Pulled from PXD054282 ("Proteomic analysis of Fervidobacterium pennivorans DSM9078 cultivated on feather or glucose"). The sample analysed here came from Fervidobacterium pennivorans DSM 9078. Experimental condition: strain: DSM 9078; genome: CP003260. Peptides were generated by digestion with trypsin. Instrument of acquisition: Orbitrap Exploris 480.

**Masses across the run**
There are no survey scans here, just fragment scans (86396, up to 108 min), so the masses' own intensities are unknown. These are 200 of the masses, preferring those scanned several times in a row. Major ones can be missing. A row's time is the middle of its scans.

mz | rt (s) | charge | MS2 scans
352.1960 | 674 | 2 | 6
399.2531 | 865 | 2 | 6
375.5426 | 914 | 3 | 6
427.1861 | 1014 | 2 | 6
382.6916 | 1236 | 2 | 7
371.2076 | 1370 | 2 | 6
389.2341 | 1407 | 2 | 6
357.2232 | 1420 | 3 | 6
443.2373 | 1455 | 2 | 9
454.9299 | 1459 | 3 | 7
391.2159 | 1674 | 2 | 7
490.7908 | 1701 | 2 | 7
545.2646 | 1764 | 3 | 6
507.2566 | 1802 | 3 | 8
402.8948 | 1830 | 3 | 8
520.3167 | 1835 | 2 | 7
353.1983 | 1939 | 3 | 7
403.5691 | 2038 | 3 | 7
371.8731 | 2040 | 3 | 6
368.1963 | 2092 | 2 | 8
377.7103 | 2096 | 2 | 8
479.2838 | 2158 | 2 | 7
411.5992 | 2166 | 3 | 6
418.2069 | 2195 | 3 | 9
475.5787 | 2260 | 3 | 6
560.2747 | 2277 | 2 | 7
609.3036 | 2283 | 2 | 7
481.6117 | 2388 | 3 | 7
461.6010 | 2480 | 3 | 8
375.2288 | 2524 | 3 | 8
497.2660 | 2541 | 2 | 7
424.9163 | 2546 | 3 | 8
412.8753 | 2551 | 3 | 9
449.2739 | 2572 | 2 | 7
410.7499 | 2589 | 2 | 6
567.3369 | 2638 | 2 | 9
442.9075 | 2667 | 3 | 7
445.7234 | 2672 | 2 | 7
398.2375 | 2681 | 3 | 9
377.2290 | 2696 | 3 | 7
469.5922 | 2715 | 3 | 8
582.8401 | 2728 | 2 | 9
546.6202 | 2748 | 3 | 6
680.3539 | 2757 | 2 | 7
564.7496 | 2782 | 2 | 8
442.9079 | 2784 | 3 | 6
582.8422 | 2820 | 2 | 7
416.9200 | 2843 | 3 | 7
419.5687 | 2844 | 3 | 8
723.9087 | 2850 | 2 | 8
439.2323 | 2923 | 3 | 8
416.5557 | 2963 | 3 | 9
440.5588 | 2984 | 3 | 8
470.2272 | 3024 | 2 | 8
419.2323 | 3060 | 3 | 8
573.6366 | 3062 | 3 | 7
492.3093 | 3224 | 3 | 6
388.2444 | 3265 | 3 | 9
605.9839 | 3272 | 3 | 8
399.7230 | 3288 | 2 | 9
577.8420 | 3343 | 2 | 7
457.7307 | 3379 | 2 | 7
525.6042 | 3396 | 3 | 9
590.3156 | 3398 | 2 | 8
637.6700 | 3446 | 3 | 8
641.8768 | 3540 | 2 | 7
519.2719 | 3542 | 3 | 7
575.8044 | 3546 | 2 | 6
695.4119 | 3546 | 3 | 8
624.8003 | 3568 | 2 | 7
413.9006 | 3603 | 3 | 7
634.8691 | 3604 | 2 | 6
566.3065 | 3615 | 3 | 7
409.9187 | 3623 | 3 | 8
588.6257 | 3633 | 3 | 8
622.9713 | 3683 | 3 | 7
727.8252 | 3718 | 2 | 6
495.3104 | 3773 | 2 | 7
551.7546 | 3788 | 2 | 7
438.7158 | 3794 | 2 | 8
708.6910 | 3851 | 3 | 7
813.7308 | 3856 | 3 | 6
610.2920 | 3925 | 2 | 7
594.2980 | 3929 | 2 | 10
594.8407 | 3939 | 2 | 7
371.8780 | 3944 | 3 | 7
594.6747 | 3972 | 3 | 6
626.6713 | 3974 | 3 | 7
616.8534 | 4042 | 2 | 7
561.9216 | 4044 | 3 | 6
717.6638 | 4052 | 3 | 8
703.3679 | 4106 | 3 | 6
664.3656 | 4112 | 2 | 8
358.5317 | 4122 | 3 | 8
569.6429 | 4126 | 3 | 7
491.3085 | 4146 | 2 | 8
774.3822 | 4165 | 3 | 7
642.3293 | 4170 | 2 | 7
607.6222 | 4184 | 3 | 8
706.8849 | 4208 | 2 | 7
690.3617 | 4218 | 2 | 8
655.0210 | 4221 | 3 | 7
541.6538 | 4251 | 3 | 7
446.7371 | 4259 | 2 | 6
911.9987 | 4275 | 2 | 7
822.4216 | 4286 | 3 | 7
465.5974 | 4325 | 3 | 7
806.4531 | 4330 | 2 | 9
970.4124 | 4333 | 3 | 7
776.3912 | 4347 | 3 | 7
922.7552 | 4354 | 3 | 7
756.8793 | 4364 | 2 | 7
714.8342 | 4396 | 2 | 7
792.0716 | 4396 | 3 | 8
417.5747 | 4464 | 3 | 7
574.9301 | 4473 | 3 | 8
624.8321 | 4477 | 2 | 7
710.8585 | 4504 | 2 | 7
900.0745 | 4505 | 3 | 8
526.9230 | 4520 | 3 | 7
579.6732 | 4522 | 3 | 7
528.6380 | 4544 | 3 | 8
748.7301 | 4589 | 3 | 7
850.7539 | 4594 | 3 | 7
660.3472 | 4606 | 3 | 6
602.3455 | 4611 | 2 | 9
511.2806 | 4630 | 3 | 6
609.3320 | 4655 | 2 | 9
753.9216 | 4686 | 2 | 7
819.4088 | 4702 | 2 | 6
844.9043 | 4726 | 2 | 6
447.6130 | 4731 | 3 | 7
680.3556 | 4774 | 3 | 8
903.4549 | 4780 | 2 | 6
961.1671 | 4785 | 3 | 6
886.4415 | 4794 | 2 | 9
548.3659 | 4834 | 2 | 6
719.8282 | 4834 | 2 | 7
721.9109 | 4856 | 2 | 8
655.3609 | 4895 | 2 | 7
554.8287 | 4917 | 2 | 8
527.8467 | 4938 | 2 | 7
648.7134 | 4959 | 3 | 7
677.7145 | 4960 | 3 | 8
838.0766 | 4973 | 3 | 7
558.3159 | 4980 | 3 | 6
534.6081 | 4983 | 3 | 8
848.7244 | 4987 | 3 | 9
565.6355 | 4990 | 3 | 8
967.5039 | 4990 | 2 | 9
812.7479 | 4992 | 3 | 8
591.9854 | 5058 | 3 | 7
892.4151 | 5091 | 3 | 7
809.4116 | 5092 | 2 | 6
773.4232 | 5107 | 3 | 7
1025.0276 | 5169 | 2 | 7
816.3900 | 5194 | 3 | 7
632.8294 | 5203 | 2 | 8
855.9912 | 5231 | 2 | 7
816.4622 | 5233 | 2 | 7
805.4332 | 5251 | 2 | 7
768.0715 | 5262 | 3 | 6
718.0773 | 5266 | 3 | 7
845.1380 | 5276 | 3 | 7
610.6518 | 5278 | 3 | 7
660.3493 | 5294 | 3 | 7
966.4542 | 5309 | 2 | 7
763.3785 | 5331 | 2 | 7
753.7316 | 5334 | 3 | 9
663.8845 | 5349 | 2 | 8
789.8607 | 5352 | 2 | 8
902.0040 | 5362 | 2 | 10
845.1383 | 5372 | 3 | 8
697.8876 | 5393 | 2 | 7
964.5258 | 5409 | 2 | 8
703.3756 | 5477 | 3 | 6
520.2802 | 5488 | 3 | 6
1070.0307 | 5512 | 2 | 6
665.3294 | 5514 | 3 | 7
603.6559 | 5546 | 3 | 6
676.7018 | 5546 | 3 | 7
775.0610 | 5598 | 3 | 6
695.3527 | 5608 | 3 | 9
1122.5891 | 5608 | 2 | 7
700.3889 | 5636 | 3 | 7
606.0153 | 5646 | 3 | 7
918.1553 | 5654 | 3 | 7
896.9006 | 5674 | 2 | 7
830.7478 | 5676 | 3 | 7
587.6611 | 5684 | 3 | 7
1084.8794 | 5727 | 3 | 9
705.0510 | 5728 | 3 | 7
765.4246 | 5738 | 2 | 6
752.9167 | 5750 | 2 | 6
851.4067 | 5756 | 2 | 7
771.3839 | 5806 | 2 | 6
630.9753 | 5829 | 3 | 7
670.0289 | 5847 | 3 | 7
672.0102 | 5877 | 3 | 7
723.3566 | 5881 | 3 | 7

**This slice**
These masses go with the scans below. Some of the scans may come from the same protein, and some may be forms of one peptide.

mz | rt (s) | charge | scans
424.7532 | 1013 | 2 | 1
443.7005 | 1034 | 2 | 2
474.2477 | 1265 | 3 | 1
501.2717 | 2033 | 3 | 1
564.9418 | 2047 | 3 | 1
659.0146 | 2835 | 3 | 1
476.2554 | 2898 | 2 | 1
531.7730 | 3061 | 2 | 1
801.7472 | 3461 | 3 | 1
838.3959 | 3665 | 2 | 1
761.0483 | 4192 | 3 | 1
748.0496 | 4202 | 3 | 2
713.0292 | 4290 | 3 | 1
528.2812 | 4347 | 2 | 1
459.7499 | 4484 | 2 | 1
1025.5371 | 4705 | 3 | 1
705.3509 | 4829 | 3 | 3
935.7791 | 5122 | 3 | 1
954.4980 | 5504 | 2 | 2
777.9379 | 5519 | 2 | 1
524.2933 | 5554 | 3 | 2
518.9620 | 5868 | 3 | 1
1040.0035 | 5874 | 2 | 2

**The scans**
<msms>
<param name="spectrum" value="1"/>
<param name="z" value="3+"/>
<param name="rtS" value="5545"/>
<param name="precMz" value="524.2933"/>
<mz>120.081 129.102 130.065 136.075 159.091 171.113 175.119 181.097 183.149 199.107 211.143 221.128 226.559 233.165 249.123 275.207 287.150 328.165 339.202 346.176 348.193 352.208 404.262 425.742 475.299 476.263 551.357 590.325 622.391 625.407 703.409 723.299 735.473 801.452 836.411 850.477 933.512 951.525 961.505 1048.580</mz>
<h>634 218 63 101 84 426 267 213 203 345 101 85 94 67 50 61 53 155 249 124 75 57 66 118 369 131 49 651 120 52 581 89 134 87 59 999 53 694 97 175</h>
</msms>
Potential peptides:
  M(+15.99)NYLNAIIAYLKK (confidence 90%)
From: ABC-type branched-chain amino acid transport system, permease component (Ferpe_0629, H9UB65)
Labelled peaks: 275.207 (y2+) | 551.357 (y4+) | 622.391 (y5+) | 735.473 (y6+) | 723.299 (b6+) | 836.411 (b7+) | 129.102 (y1-H2O+) | 136.075 (Imm-Y)

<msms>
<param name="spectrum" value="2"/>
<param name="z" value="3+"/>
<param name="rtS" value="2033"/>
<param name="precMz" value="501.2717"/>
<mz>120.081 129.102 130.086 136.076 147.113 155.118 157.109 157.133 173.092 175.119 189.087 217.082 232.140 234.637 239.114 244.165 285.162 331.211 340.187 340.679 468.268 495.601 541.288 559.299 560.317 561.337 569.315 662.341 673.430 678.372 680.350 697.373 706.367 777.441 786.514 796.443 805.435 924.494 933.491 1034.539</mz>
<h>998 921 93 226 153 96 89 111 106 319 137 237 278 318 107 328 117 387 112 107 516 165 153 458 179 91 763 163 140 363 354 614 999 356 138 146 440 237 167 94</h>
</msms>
Potential peptides:
  RPFGTFVQTHVGR (confidence 99%)
From: ABC-type branched-chain amino acid transport system, permease component (Ferpe_0629, H9UB65)
Labelled peaks: 175.119 (y1+) | 232.140 (y2+) | 331.211 (y3+) | 468.268 (y4+) | 234.637 (y4++) | 569.315 (y5+) | 285.162 (y5++) | 697.373 (y6+) | 796.443 (y7+) | 559.299 (b5+) | 706.367 (b6+) | 805.435 (b7+) | 933.491 (b8+) | 1034.539 (b9+) | 157.109 (y1-H2O+) | 680.350 (y6-NH3+) | 340.187 (y6-H2O++) | 340.679 (y6-NH3++) | 541.288 (b5-H2O+) | 678.372 (a6+) | 777.441 (a7+) | 495.601 (precursor-NH3+++) | 239.114 (internal TH) | 120.081 (Imm-F)

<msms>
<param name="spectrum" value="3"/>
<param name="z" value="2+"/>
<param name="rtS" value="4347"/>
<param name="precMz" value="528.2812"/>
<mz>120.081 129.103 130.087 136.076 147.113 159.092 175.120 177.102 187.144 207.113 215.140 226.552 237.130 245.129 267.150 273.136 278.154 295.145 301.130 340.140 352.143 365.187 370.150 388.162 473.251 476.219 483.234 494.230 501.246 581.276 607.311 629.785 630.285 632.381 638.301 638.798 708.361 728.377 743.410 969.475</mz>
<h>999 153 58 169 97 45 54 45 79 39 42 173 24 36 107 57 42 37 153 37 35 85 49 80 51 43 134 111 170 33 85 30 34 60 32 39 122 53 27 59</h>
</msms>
Potential peptides:
  FFEPFIQK (confidence 90%)
From: ABC-type branched-chain amino acid transport system, permease component (Ferpe_0629, H9UB65)
Labelled peaks: 147.113 (y1+) | 632.381 (y5+) | 295.145 (b2+) | 129.103 (y1-H2O+) | 130.087 (y1-NH3+) | 743.410 (y6-H2O+) | 267.150 (a2+) | 120.081 (Imm-F)
Likely interfering peptide: HYSIIGGFTIESMK (3+), giving 278.154 (y2+) | 301.130 (b2+) | 365.187 (y3+) | 388.162 (b3+) | 494.230 (y4+) | 501.246 (b4+) | 607.311 (y5+) | 708.361 (y6+) | 728.377 (b7+) | 969.475 (y9+)

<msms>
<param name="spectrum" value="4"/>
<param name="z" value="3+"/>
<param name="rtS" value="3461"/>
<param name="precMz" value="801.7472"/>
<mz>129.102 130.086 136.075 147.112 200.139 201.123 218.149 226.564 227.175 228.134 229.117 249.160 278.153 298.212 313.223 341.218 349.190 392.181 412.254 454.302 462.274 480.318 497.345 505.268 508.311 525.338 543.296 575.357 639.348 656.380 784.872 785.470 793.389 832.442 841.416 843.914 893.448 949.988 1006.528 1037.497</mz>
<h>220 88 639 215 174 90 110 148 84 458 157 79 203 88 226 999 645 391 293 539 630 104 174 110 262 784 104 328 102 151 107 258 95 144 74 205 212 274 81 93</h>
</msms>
Potential peptides:
  LDYILVTHGHGDHLGDTVELAK (confidence 90%)
From: UPF0173 metal-dependent hydrolase Ferpe_0911 (Ferpe_0911, H9UBX9)
Labelled peaks: 147.112 (y1+) | 218.149 (y2+) | 832.442 (y8+) | 793.389 (y15++) | 843.914 (y16++) | 893.448 (y17++) | 949.988 (y18++) | 1006.528 (y19++) | 229.117 (b2+) | 392.181 (b3+) | 505.268 (b4+) | 129.102 (y1-H2O+) | 130.086 (y1-NH3+) | 200.139 (y2-H2O+) | 313.223 (y3-H2O+) | 784.872 (y15-NH3++) | 201.123 (a2+) | 136.075 (Imm-Y)

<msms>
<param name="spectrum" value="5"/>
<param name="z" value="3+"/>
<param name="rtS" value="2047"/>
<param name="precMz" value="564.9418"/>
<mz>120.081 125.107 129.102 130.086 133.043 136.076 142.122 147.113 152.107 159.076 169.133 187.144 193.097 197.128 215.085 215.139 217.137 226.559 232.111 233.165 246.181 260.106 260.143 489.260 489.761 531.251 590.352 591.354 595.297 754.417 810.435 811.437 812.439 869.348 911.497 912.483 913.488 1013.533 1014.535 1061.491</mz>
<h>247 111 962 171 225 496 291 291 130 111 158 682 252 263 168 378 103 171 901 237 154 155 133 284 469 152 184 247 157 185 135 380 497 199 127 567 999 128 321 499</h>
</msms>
Potential peptides:
  C(+57.02)VIMKPGETIEC(+57.02)QK (confidence 90%)
From: UPF0173 metal-dependent hydrolase Ferpe_0911 (Ferpe_0911, H9UBX9)
Labelled peaks: 147.113 (y1+) | 1061.491 (y9+) | 531.251 (y9++) | 595.297 (y10++) | 260.106 (b2+) | 129.102 (y1-H2O+) | 130.086 (y1-NH3+) | 133.043 (a1+) | 232.111 (a2+)

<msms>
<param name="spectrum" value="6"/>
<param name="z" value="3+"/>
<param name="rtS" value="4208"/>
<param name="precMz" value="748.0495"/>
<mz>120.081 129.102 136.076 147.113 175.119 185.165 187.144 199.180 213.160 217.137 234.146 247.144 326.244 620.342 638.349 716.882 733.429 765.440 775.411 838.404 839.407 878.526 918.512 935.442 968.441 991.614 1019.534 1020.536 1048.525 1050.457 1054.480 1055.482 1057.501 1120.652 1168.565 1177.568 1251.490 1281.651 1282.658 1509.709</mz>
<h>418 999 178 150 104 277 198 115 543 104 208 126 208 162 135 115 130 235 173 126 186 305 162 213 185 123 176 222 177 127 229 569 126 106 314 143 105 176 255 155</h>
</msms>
Potential peptides:
  KYGATVIANFELC(+57.02)HYLQSK (confidence 99%)
From: UPF0173 metal-dependent hydrolase Ferpe_0911 (Ferpe_0911, H9UBX9)
Labelled peaks: 147.113 (y1+) | 234.146 (y2+) | 638.349 (y5+) | 775.411 (y6+) | 935.442 (y7+) | 1048.525 (y8+) | 1177.568 (y9+) | 1509.709 (y12+) | 620.342 (b6+) | 733.429 (b7+) | 918.512 (b9+) | 129.102 (y1-H2O+) | 120.081 (Imm-F) | 136.076 (Imm-Y)

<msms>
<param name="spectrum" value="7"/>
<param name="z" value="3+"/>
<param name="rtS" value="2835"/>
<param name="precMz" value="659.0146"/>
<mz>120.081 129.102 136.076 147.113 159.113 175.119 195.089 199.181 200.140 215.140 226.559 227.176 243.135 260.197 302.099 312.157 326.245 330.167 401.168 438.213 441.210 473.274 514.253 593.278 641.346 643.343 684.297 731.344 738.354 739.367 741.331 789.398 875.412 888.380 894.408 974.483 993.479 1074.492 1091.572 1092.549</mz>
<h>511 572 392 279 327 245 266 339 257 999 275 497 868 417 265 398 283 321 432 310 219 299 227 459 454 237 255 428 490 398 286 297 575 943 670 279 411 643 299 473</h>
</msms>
Potential peptides:
  HGNGNIPVVLVHGNFASSR (confidence 90%)
From: ABC-type branched-chain amino acid transport system, permease component (Ferpe_0629, H9UB65)
Labelled peaks: 175.119 (y1+) | 738.354 (y7+) | 875.412 (y8+) | 438.213 (y8++) | 974.483 (y9+) | 643.343 (y12++) | 195.089 (b2+) | 593.278 (b6+) | 789.398 (b8+) | 120.081 (Imm-F)
Likely interfering peptide: IIVVYGAGGQADR (2+), giving 227.176 (b2+) | 326.245 (b3+) | 731.344 (y8+) | 894.408 (y9+) | 993.479 (y10+) | 1092.549 (y11+)

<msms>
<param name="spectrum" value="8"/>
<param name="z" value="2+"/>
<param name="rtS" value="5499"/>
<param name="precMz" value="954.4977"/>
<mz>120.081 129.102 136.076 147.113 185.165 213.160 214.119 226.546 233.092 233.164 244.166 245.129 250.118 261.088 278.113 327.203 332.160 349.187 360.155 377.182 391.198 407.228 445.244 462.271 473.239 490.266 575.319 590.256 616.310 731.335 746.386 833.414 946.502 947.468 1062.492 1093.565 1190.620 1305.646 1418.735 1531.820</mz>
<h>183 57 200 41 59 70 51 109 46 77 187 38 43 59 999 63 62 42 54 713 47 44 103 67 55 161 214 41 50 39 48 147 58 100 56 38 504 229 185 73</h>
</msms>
Potential peptides:
  YNVIIDPFISGNPAYPK (confidence 99%)
From: UPF0173 metal-dependent hydrolase Ferpe_0911 (Ferpe_0911, H9UBX9)
Labelled peaks: 147.113 (y1+) | 244.166 (y2+) | 407.228 (y3+) | 575.319 (y5+) | 746.386 (y7+) | 833.414 (y8+) | 946.502 (y9+) | 1093.565 (y10+) | 1190.620 (y11+) | 1305.646 (y12+) | 1418.735 (y13+) | 1531.820 (y14+) | 278.113 (b2+) | 377.182 (b3+) | 490.266 (b4+) | 129.102 (y1-H2O+) | 261.088 (b2-NH3+) | 360.155 (b3-NH3+) | 473.239 (b4-NH3+) | 250.118 (a2+) | 349.187 (a3+) | 462.271 (a4+) | 185.165 (internal VI-CO) | 213.160 (internal VI) | 214.119 (internal NV) | 245.129 (internal PF) | 327.203 (internal NVI) | 332.160 (internal PAY) | 445.244 (internal PFIS) | 616.310 (internal PFISGN) | 120.081 (Imm-F) | 136.076 (Imm-Y)

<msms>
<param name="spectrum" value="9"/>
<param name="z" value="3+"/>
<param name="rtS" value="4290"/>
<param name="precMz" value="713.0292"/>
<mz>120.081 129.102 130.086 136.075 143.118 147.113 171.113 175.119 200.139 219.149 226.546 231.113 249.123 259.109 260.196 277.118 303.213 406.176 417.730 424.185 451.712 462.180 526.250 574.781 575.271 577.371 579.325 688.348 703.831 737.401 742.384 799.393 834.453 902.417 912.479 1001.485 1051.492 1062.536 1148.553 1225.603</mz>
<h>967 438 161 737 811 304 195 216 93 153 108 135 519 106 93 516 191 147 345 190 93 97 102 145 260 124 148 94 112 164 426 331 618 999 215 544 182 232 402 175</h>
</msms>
Potential peptides:
  GINDGDKVIYGGNPC(+57.02)GFLIK (confidence 90%)
From: UPF0173 metal-dependent hydrolase Ferpe_0911 (Ferpe_0911, H9UBX9)
Labelled peaks: 147.113 (y1+) | 260.196 (y2+) | 577.371 (y5+) | 737.401 (y6+) | 834.453 (y7+) | 417.730 (y7++) | 1062.536 (y10+) | 1225.603 (y11+) | 171.113 (b2+) | 799.393 (b8+) | 912.479 (b9+) | 129.102 (y1-H2O+) | 130.086 (y1-NH3+) | 143.118 (a2+) | 462.180 (internal PC(+57.02)GF) | 688.348 (internal PC(+57.02)GFLI) | 120.081 (Imm-F) | 136.075 (Imm-Y)

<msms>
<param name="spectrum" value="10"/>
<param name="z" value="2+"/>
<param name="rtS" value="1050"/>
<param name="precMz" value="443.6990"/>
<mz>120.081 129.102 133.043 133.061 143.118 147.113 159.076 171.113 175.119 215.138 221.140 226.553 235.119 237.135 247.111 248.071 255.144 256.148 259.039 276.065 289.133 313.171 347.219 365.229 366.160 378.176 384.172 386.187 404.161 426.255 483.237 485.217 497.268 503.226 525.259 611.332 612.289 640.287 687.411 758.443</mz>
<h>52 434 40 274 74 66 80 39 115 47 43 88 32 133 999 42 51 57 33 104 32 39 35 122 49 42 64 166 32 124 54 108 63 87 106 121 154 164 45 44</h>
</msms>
Potential peptides:
  DC(+57.02)KVHPM (confidence 99%)
From: UPF0173 metal-dependent hydrolase Ferpe_0911 (Ferpe_0911, H9UBX9)
Labelled peaks: 247.111 (y2+) | 384.172 (y3+) | 483.237 (y4+) | 611.332 (y5+) | 386.187 (y6++) | 276.065 (b2+) | 404.161 (b3+) | 503.226 (b4+) | 640.287 (b5+) | 366.160 (y3-H2O+) | 485.217 (b4-H2O+) | 248.071 (a2+) | 612.289 (a5+) | 235.119 (internal HP) | 237.135 (internal VH) | 289.133 (internal C(+57.02)K) | 365.229 (internal KVH) | 525.259 (internal C(+57.02)KVH) | 133.043 (Imm-C(cam))

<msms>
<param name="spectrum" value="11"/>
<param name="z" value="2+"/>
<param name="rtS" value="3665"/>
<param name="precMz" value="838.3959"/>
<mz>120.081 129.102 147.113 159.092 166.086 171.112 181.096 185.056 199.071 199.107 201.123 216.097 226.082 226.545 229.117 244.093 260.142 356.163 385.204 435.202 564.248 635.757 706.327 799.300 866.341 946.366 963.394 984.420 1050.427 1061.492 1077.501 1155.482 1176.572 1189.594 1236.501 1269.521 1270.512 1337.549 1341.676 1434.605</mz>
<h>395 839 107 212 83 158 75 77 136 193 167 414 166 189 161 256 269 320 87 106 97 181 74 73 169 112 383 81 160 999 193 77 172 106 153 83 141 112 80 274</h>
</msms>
Potential peptides:
  C(+39.99)VIMKPGETIEC(+57.02)QK (confidence 40%)
From: UPF0173 metal-dependent hydrolase Ferpe_0911 (Ferpe_0911, H9UBX9), if the peptide is right
Labelled peaks: 147.113 (y1+) | 435.202 (y3+) | 564.248 (y4+) | 1061.492 (y9+) | 1189.594 (y10+) | 356.163 (b3+) | 129.102 (y1-H2O+)

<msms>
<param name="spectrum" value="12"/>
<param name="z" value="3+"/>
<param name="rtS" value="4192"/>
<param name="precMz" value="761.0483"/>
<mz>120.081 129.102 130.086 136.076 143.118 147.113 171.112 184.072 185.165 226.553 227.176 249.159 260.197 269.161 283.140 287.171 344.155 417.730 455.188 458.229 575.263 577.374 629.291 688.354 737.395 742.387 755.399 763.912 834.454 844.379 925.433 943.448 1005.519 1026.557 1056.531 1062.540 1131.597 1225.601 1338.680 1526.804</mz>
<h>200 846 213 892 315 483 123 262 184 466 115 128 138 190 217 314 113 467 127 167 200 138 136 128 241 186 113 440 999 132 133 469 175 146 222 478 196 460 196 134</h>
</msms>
Relative to scan 9, this peptide measures about 144.06 Da heavier. Shared peaks include scan 9's y1+, y2+, y5+, y6+, y7+, y7++, y10+ and y11+. Shifted by that mass: scan 9's b8+ to 943.448 (b10+ here), b9+ to 1056.531 (b11+ here).
Potential peptides:
  GSGINDGDKVIYGGNPC(+57.02)GFLIK (confidence 90%)
From: UPF0173 metal-dependent hydrolase Ferpe_0911 (Ferpe_0911, H9UBX9)
Labelled peaks: 147.113 (y1+) | 260.197 (y2+) | 577.374 (y5+) | 737.395 (y6+) | 834.454 (y7+) | 417.730 (y7++) | 1005.519 (y9+) | 1062.540 (y10+) | 1225.601 (y11+) | 1338.680 (y12+) | 844.379 (b9+) | 943.448 (b10+) | 1056.531 (b11+) | 129.102 (y1-H2O+) | 130.086 (y1-NH3+) | 184.072 (b3-H2O+) | 925.433 (b10-H2O+) | 143.118 (internal GI-CO) | 171.112 (internal GI) | 227.176 (internal LI) | 575.263 (internal PC(+57.02)GFL) | 120.081 (Imm-F) | 136.076 (Imm-Y)

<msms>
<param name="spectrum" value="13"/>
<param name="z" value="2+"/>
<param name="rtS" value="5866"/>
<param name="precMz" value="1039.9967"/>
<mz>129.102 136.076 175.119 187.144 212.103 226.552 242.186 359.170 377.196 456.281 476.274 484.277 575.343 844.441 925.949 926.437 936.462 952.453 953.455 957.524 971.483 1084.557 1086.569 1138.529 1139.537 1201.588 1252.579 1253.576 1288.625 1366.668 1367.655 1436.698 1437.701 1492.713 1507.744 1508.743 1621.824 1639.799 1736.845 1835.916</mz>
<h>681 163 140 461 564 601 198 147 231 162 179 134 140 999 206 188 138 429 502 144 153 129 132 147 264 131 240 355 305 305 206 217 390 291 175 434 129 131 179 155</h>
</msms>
Potential peptides:
  DLPNFGFSDELPGDVSIEK (confidence 99%)
From: ABC-type branched-chain amino acid transport system, permease component (Ferpe_0629, H9UB65)
Labelled peaks: 476.274 (y4+) | 575.343 (y5+) | 844.441 (y8+) | 957.524 (y9+) | 1086.569 (y10+) | 1201.588 (y11+) | 1288.625 (y12+) | 1492.713 (y14+) | 1639.799 (y15+) | 925.949 (y17++) | 129.102 (y1-H2O+) | 359.170 (internal PNF)

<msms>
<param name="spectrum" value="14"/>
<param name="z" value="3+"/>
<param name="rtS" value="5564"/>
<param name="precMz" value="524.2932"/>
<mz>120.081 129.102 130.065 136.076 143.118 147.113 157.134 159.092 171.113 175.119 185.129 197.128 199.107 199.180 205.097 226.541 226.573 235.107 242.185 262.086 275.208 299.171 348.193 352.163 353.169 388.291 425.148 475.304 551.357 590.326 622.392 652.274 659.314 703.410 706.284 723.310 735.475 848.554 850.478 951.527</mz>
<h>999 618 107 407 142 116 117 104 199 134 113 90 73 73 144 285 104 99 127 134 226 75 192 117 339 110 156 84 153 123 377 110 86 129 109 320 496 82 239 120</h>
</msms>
Same precursor as scan 1 and at about the same time. The peaks in common include that scan's b6+, y2+, y4+, y5+ and y6+.
Potential peptides:
  M(+15.99)NYLNAIIAYLKK (confidence 99%)
From: ABC-type branched-chain amino acid transport system, permease component (Ferpe_0629, H9UB65)
Labelled peaks: 147.113 (y1+) | 275.208 (y2+) | 388.291 (y3+) | 551.357 (y4+) | 622.392 (y5+) | 735.475 (y6+) | 848.554 (y7+) | 262.086 (b2+) | 425.148 (b3+) | 652.274 (b5+) | 723.310 (b6+) | 129.102 (y1-H2O+) | 659.314 (b6-CH4SO+) | 706.284 (b6-NH3+) | 299.171 (internal LNA) | 348.193 (internal IAY) | 136.076 (Imm-Y)

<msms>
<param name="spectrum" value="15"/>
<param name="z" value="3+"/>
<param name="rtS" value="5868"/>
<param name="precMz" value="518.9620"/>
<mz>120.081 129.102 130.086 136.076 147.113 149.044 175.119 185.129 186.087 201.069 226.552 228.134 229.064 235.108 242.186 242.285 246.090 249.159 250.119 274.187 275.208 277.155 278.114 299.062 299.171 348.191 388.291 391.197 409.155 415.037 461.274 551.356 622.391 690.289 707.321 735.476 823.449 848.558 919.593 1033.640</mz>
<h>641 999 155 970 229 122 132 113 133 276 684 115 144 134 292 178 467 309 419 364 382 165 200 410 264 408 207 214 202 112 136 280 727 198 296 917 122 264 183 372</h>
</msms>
Relative to scan 14, this peptide measures about 15.99 Da lighter. Shared peaks include scan 14's y1+, y2+, y3+, y4+, y5+, y6+ and y7+. Moved by the same mass: that scan's b2+ to 246.090, b3+ to 409.155, b6+ to 707.321.
Potential peptides:
  MNYLNAIIAYLKK (confidence 99%)
From: ABC-type branched-chain amino acid transport system, permease component (Ferpe_0629, H9UB65)
Labelled peaks: 147.113 (y1+) | 275.208 (y2+) | 388.291 (y3+) | 551.356 (y4+) | 622.391 (y5+) | 735.476 (y6+) | 848.558 (y7+) | 919.593 (y8+) | 1033.640 (y9+) | 246.090 (b2+) | 409.155 (b3+) | 707.321 (b6+) | 129.102 (y1-H2O+) | 130.086 (y1-NH3+) | 229.064 (b2-NH3+) | 690.289 (b6-NH3+) | 185.129 (internal AI) | 186.087 (internal NA) | 228.134 (internal LN) | 235.108 (internal AY) | 242.186 (internal LK) | 249.159 (internal YL-CO) | 250.119 (internal NY-CO) | 277.155 (internal YL) | 278.114 (internal NY) | 299.171 (internal LNA) | 348.191 (internal IAY) | 391.197 (internal NYL) | 461.274 (internal IIAY) | 136.076 (Imm-Y)

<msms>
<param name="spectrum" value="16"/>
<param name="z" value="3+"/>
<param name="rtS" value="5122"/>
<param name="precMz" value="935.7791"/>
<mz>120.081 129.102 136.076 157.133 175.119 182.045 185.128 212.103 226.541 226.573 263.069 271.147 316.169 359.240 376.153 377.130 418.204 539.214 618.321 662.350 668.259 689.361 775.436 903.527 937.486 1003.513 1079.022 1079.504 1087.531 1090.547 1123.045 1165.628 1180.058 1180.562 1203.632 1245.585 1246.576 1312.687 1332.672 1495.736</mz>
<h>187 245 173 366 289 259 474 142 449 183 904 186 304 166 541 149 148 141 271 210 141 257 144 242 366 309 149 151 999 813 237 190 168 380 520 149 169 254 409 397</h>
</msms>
Potential peptides:
  ALMMNAPNYDDEKFFDKITSDALR (confidence 99%)
From: ABC-type branched-chain amino acid transport system, permease component (Ferpe_0629, H9UB65)
Labelled peaks: 175.119 (y1+) | 359.240 (y3+) | 662.350 (y6+) | 775.436 (y7+) | 903.527 (y8+) | 1165.628 (y10+) | 1312.687 (y11+) | 1087.531 (y18++) | 1123.045 (y19++) | 1180.058 (y20++) | 1245.585 (y21++) | 185.128 (b2+) | 316.169 (b3+) | 1079.022 (y18-NH3++) | 157.133 (a2+) | 377.130 (internal MMN) | 120.081 (Imm-F) | 136.076 (Imm-Y) | 1180.562 (y20++ iso1)

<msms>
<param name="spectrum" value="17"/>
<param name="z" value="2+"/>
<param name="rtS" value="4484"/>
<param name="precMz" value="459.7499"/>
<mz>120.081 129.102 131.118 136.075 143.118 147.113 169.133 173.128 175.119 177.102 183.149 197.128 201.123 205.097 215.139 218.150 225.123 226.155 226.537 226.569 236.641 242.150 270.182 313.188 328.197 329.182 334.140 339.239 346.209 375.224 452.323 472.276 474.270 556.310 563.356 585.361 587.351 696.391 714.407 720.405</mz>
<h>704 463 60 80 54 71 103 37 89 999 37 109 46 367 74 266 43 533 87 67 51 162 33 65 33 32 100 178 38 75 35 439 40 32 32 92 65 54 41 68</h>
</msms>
Potential peptides:
  GFELPKLD (confidence 95%)
From: UPF0173 metal-dependent hydrolase Ferpe_0911 (Ferpe_0911, H9UBX9)
Labelled peaks: 375.224 (y3+) | 472.276 (y4+) | 236.641 (y4++) | 585.361 (y5+) | 714.407 (y6+) | 205.097 (b2+) | 334.140 (b3+) | 696.391 (y6-H2O+) | 177.102 (a2+) | 226.155 (internal PK) | 339.239 (internal LPK) | 452.323 (internal LPKL) | 120.081 (Imm-F)

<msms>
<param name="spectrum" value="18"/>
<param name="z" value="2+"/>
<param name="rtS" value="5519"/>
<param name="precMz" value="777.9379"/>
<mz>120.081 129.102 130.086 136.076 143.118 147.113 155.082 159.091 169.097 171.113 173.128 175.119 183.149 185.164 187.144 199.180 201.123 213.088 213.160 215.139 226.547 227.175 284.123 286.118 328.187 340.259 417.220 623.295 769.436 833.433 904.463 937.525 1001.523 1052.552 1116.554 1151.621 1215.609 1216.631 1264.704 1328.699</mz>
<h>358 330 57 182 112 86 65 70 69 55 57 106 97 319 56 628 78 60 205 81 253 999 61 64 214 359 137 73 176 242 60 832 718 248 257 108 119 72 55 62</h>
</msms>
Potential peptides:
  LILVDPAPIFGM(+15.99)PR (confidence 99%)
From: ABC-type branched-chain amino acid transport system, permease component (Ferpe_0629, H9UB65)
Labelled peaks: 175.119 (y1+) | 623.295 (y5+) | 833.433 (y7+) | 417.220 (y7++) | 904.463 (y8+) | 1001.523 (y9+) | 1116.554 (y10+) | 1215.609 (y11+) | 1328.699 (y12+) | 227.175 (b2+) | 340.259 (b3+) | 769.436 (y7-CH4SO+) | 937.525 (y9-CH4SO+) | 1052.552 (y10-CH4SO+) | 1151.621 (y11-CH4SO+) | 1264.704 (y12-CH4SO+) | 199.180 (a2+) | 169.097 (internal PA) | 185.164 (internal LV-CO) | 213.088 (internal DP) | 213.160 (internal LV) | 284.123 (internal DPA) | 328.187 (internal LVD) | 120.081 (Imm-F)

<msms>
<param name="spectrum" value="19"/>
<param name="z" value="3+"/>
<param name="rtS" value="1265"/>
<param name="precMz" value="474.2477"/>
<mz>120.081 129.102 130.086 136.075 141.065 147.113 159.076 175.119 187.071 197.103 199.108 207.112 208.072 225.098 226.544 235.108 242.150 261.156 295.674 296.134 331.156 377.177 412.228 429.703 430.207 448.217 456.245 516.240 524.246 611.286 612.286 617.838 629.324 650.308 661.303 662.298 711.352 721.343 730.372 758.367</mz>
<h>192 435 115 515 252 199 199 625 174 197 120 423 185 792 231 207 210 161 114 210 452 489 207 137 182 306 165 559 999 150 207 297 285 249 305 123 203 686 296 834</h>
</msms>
Potential peptides:
  ADPEKFKTEVEK (confidence 60%)
From: UPF0173 metal-dependent hydrolase Ferpe_0911 (Ferpe_0911, H9UBX9), if the peptide is right
Labelled peaks: 147.113 (y1+) | 617.838 (y10++) | 412.228 (y10+++) | 187.071 (b2+) | 129.102 (y1-H2O+) | 130.086 (y1-NH3+) | 159.076 (a2+) | 120.081 (Imm-F)
Likely interfering peptide: TREEIEHFSDR (3+), giving 175.119 (y1+) | 377.177 (y3+) | 516.240 (b4+) | 524.246 (y4+) | 629.324 (b5+) | 661.303 (y5+) | 758.367 (b6+)

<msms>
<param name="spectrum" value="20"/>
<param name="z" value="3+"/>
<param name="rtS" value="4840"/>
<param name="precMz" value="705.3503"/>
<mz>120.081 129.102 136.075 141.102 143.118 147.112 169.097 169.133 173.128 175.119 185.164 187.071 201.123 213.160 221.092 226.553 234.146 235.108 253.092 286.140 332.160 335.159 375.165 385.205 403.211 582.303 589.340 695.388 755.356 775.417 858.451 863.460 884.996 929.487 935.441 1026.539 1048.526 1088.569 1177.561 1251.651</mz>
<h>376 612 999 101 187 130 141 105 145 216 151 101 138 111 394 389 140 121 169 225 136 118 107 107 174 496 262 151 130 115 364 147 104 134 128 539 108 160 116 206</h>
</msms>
Relative to scan 6, this peptide measures about 128.10 Da lighter. The peaks in common include scan 6's y1+, y2+, y6+, y7+, y8+ and y9+.
Potential peptides:
  YGATVIANFELC(+57.02)HYLQSK (confidence 90%)
From: UPF0173 metal-dependent hydrolase Ferpe_0911 (Ferpe_0911, H9UBX9)
Labelled peaks: 147.112 (y1+) | 234.146 (y2+) | 775.417 (y6+) | 935.441 (y7+) | 1048.526 (y8+) | 1177.561 (y9+) | 755.356 (y12++) | 221.092 (b2+) | 129.102 (y1-H2O+) | 375.165 (b4-H2O+) | 120.081 (Imm-F) | 136.075 (Imm-Y)

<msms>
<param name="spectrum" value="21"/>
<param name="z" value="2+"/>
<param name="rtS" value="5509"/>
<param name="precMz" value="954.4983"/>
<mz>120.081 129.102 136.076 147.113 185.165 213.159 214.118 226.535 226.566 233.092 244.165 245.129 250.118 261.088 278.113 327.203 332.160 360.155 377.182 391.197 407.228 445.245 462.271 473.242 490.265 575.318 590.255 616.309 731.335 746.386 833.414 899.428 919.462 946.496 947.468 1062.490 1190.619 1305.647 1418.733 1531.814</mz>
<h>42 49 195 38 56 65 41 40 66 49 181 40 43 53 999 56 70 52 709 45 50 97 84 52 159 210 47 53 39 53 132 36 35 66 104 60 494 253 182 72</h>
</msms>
The same precursor as scan 8 and at about the same time. The peaks in common include scan 8's y5+, y7+, y8+, y9+, y11+, y12+, y13+ and y14+.
Potential peptides:
  YNVIIDPFISGNPAYPK (confidence 99%)
From: UPF0173 metal-dependent hydrolase Ferpe_0911 (Ferpe_0911, H9UBX9)
Labelled peaks: 147.113 (y1+) | 244.165 (y2+) | 407.228 (y3+) | 575.318 (y5+) | 746.386 (y7+) | 833.414 (y8+) | 946.496 (y9+) | 1190.619 (y11+) | 1305.647 (y12+) | 1418.733 (y13+) | 1531.814 (y14+) | 278.113 (b2+) | 377.182 (b3+) | 490.265 (b4+) | 129.102 (y1-H2O+) | 261.088 (b2-NH3+) | 360.155 (b3-NH3+) | 473.242 (b4-NH3+) | 250.118 (a2+) | 462.271 (a4+) | 185.165 (internal VI-CO) | 213.159 (internal VI) | 214.118 (internal NV) | 245.129 (internal PF) | 327.203 (internal NVI) | 332.160 (internal PAY) | 445.245 (internal PFIS) | 616.309 (internal PFISGN) | 120.081 (Imm-F) | 136.076 (Imm-Y)

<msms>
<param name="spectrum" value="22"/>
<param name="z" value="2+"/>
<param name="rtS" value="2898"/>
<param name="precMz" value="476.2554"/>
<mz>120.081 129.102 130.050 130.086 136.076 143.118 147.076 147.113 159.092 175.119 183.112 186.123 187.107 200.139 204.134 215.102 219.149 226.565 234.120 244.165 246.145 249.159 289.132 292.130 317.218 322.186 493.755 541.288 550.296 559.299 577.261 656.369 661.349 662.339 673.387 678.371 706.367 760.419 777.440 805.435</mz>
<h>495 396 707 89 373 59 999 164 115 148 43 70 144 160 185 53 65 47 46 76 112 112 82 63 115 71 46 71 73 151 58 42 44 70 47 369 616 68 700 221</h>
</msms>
Relative to scan 2, the neutral mass is about 550.30 Da lighter. Recurring here: that scan's b5+, b6+ and b7+. Shifted by that mass: scan 2's y6+ to 147.076 (y1+ here), y7+ to 246.145 (y2+ here).
Potential peptides:
  RPFGTFVQ (confidence 55%)
From: ABC-type branched-chain amino acid transport system, permease component (Ferpe_0629, H9UB65), if the peptide is right
Labelled peaks: 147.076 (y1+) | 246.145 (y2+) | 559.299 (b5+) | 706.367 (b6+) | 805.435 (b7+) | 130.050 (y1-NH3+) | 541.288 (b5-H2O+) | 678.371 (a6+) | 777.440 (a7+) | 120.081 (Imm-F)

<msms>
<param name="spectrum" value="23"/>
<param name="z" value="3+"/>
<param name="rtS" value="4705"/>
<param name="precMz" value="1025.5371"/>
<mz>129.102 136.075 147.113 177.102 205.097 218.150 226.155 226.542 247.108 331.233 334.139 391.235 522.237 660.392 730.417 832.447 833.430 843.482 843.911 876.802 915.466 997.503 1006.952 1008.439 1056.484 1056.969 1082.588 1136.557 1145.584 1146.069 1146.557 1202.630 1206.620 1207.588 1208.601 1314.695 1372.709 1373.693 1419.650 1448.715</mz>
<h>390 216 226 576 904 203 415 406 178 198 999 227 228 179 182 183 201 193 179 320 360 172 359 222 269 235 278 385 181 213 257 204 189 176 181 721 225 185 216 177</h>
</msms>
Against scan 4, this peptide measures about 671.37 Da heavier. The peaks in common include scan 4's y1+, y2+, y8+ and y16++.
Potential peptides:
  GFELPKLDYILVTHGHGDHLGDTVELAK (confidence 90%)
From: UPF0173 metal-dependent hydrolase Ferpe_0911 (Ferpe_0911, H9UBX9)
Labelled peaks: 147.113 (y1+) | 218.150 (y2+) | 331.233 (y3+) | 660.392 (y6+) | 832.447 (y8+) | 1082.588 (y10+) | 1448.715 (y14+) | 843.911 (y16++) | 1145.584 (y21++) | 1314.695 (y24++) | 205.097 (b2+) | 334.139 (b3+) | 129.102 (y1-H2O+) | 1373.693 (y13-H2O+) | 1136.557 (y21-H2O++) | 177.102 (a2+) | 226.155 (internal PK) | 730.417 (internal PKLDYI) | 136.075 (Imm-Y)

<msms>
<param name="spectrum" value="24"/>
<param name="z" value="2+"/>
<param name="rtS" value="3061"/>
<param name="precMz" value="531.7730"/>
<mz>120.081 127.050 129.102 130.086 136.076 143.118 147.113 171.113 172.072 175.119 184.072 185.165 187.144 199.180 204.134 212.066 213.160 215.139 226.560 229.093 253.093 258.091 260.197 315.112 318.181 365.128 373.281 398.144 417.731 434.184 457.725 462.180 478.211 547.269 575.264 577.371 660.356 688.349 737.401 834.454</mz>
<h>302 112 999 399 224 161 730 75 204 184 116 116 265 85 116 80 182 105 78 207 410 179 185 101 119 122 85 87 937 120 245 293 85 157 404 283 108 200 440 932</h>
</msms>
Against scan 9, this peptide measures about 1074.53 Da lighter. Shared peaks include that scan's y1+, y2+, y5+, y6+, y7+ and y7++.
Potential peptides:
  GGNPC(+57.02)GFLIK (confidence 99%)
From: UPF0173 metal-dependent hydrolase Ferpe_0911 (Ferpe_0911, H9UBX9)
Labelled peaks: 147.113 (y1+) | 260.197 (y2+) | 373.281 (y3+) | 577.371 (y5+) | 737.401 (y6+) | 834.454 (y7+) | 417.731 (y7++) | 229.093 (b3+) | 129.102 (y1-H2O+) | 130.086 (y1-NH3+) | 212.066 (b3-NH3+) | 172.072 (internal GN) | 258.091 (internal PC(+57.02)) | 315.112 (internal PC(+57.02)G) | 318.181 (internal GFL) | 365.128 (internal C(+57.02)GF) | 462.180 (internal PC(+57.02)GF) | 478.211 (internal C(+57.02)GFL) | 575.264 (internal PC(+57.02)GFL) | 688.349 (internal PC(+57.02)GFLI) | 120.081 (Imm-F)

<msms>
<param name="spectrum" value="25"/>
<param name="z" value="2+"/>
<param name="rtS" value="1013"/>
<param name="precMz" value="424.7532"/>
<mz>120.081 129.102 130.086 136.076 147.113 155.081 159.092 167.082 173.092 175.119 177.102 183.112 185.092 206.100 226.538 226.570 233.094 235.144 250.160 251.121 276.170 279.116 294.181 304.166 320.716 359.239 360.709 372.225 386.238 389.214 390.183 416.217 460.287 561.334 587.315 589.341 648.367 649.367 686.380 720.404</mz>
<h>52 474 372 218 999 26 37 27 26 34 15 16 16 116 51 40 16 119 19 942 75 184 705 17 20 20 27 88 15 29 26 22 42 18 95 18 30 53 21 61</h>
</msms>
Potential peptides:
  KAFIGNAK (confidence 98%)
From: ABC-type branched-chain amino acid transport system, permease component (Ferpe_0629, H9UB65)
Labelled peaks: 147.113 (y1+) | 389.214 (y4+) | 649.367 (y6+) | 720.404 (y7+) | 360.709 (y7++) | 460.287 (b4+) | 129.102 (y1-H2O+) | 130.086 (y1-NH3+) | 183.112 (b2-NH3+) | 120.081 (Imm-F)

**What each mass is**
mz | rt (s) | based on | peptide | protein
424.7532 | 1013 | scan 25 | KAFIGNAK | ABC-type branched-chain amino acid transport system, permease component (H9UB65)
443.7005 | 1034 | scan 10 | DC(+57.02)KVHPM | UPF0173 metal-dependent hydrolase Ferpe_0911 (H9UBX9)
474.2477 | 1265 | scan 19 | ADPEKFKTEVEK (uncertain) | UPF0173 metal-dependent hydrolase Ferpe_0911 (H9UBX9), if the peptide is right
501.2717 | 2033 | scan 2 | RPFGTFVQTHVGR | ABC-type branched-chain amino acid transport system, permease component (H9UB65)
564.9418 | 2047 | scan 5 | C(+57.02)VIMKPGETIEC(+57.02)QK | UPF0173 metal-dependent hydrolase Ferpe_0911 (H9UBX9)
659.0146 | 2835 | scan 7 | HGNGNIPVVLVHGNFASSR | ABC-type branched-chain amino acid transport system, permease component (H9UB65)
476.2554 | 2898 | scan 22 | RPFGTFVQ (uncertain) | ABC-type branched-chain amino acid transport system, permease component (H9UB65), if the peptide is right
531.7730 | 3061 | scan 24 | GGNPC(+57.02)GFLIK | UPF0173 metal-dependent hydrolase Ferpe_0911 (H9UBX9)
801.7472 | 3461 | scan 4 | LDYILVTHGHGDHLGDTVELAK | UPF0173 metal-dependent hydrolase Ferpe_0911 (H9UBX9)
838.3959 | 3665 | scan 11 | C(+39.99)VIMKPGETIEC(+57.02)QK (only a guess) | UPF0173 metal-dependent hydrolase Ferpe_0911 (H9UBX9), if the peptide is right
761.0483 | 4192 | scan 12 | GSGINDGDKVIYGGNPC(+57.02)GFLIK | UPF0173 metal-dependent hydrolase Ferpe_0911 (H9UBX9)
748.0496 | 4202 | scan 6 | KYGATVIANFELC(+57.02)HYLQSK | UPF0173 metal-dependent hydrolase Ferpe_0911 (H9UBX9)
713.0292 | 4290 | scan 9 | GINDGDKVIYGGNPC(+57.02)GFLIK | UPF0173 metal-dependent hydrolase Ferpe_0911 (H9UBX9)
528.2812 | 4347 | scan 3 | FFEPFIQK | ABC-type branched-chain amino acid transport system, permease component (H9UB65)
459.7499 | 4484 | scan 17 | GFELPKLD | UPF0173 metal-dependent hydrolase Ferpe_0911 (H9UBX9)
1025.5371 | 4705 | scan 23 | GFELPKLDYILVTHGHGDHLGDTVELAK | UPF0173 metal-dependent hydrolase Ferpe_0911 (H9UBX9)
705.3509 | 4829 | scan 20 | YGATVIANFELC(+57.02)HYLQSK | UPF0173 metal-dependent hydrolase Ferpe_0911 (H9UBX9)
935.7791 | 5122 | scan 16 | ALMMNAPNYDDEKFFDKITSDALR | ABC-type branched-chain amino acid transport system, permease component (H9UB65)
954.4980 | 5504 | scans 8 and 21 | YNVIIDPFISGNPAYPK | UPF0173 metal-dependent hydrolase Ferpe_0911 (H9UBX9)
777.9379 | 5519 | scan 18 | LILVDPAPIFGM(+15.99)PR | ABC-type branched-chain amino acid transport system, permease component (H9UB65)
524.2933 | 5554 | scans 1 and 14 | M(+15.99)NYLNAIIAYLKK | ABC-type branched-chain amino acid transport system, permease component (H9UB65)
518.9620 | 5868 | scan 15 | MNYLNAIIAYLKK | ABC-type branched-chain amino acid transport system, permease component (H9UB65)
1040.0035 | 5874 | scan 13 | DLPNFGFSDELPGDVSIEK | ABC-type branched-chain amino acid transport system, permease component (H9UB65)

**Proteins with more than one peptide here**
- Scans 1, 2, 3, 7, 13, 14, 15, 16, 18 and 25: 8 peptides of ABC-type branched-chain amino acid transport system, permease component (Ferpe_0629, H9UB65). These scans cover residues 297-309, 312-324, 330-356, 368-386, 429-442, 464-487 and 491-498 of its 571 residues. Scan 22 may belong here too.
- Scans 4, 5, 6, 8, 9, 10, 12, 17, 20, 21, 23 and 24: 11 peptides of UPF0173 metal-dependent hydrolase Ferpe_0911 (Ferpe_0911, H9UBX9). These scans cover residues 20-90, 111-132 and 215-228 of its 228 residues. Scans 11 and 19 may belong here too.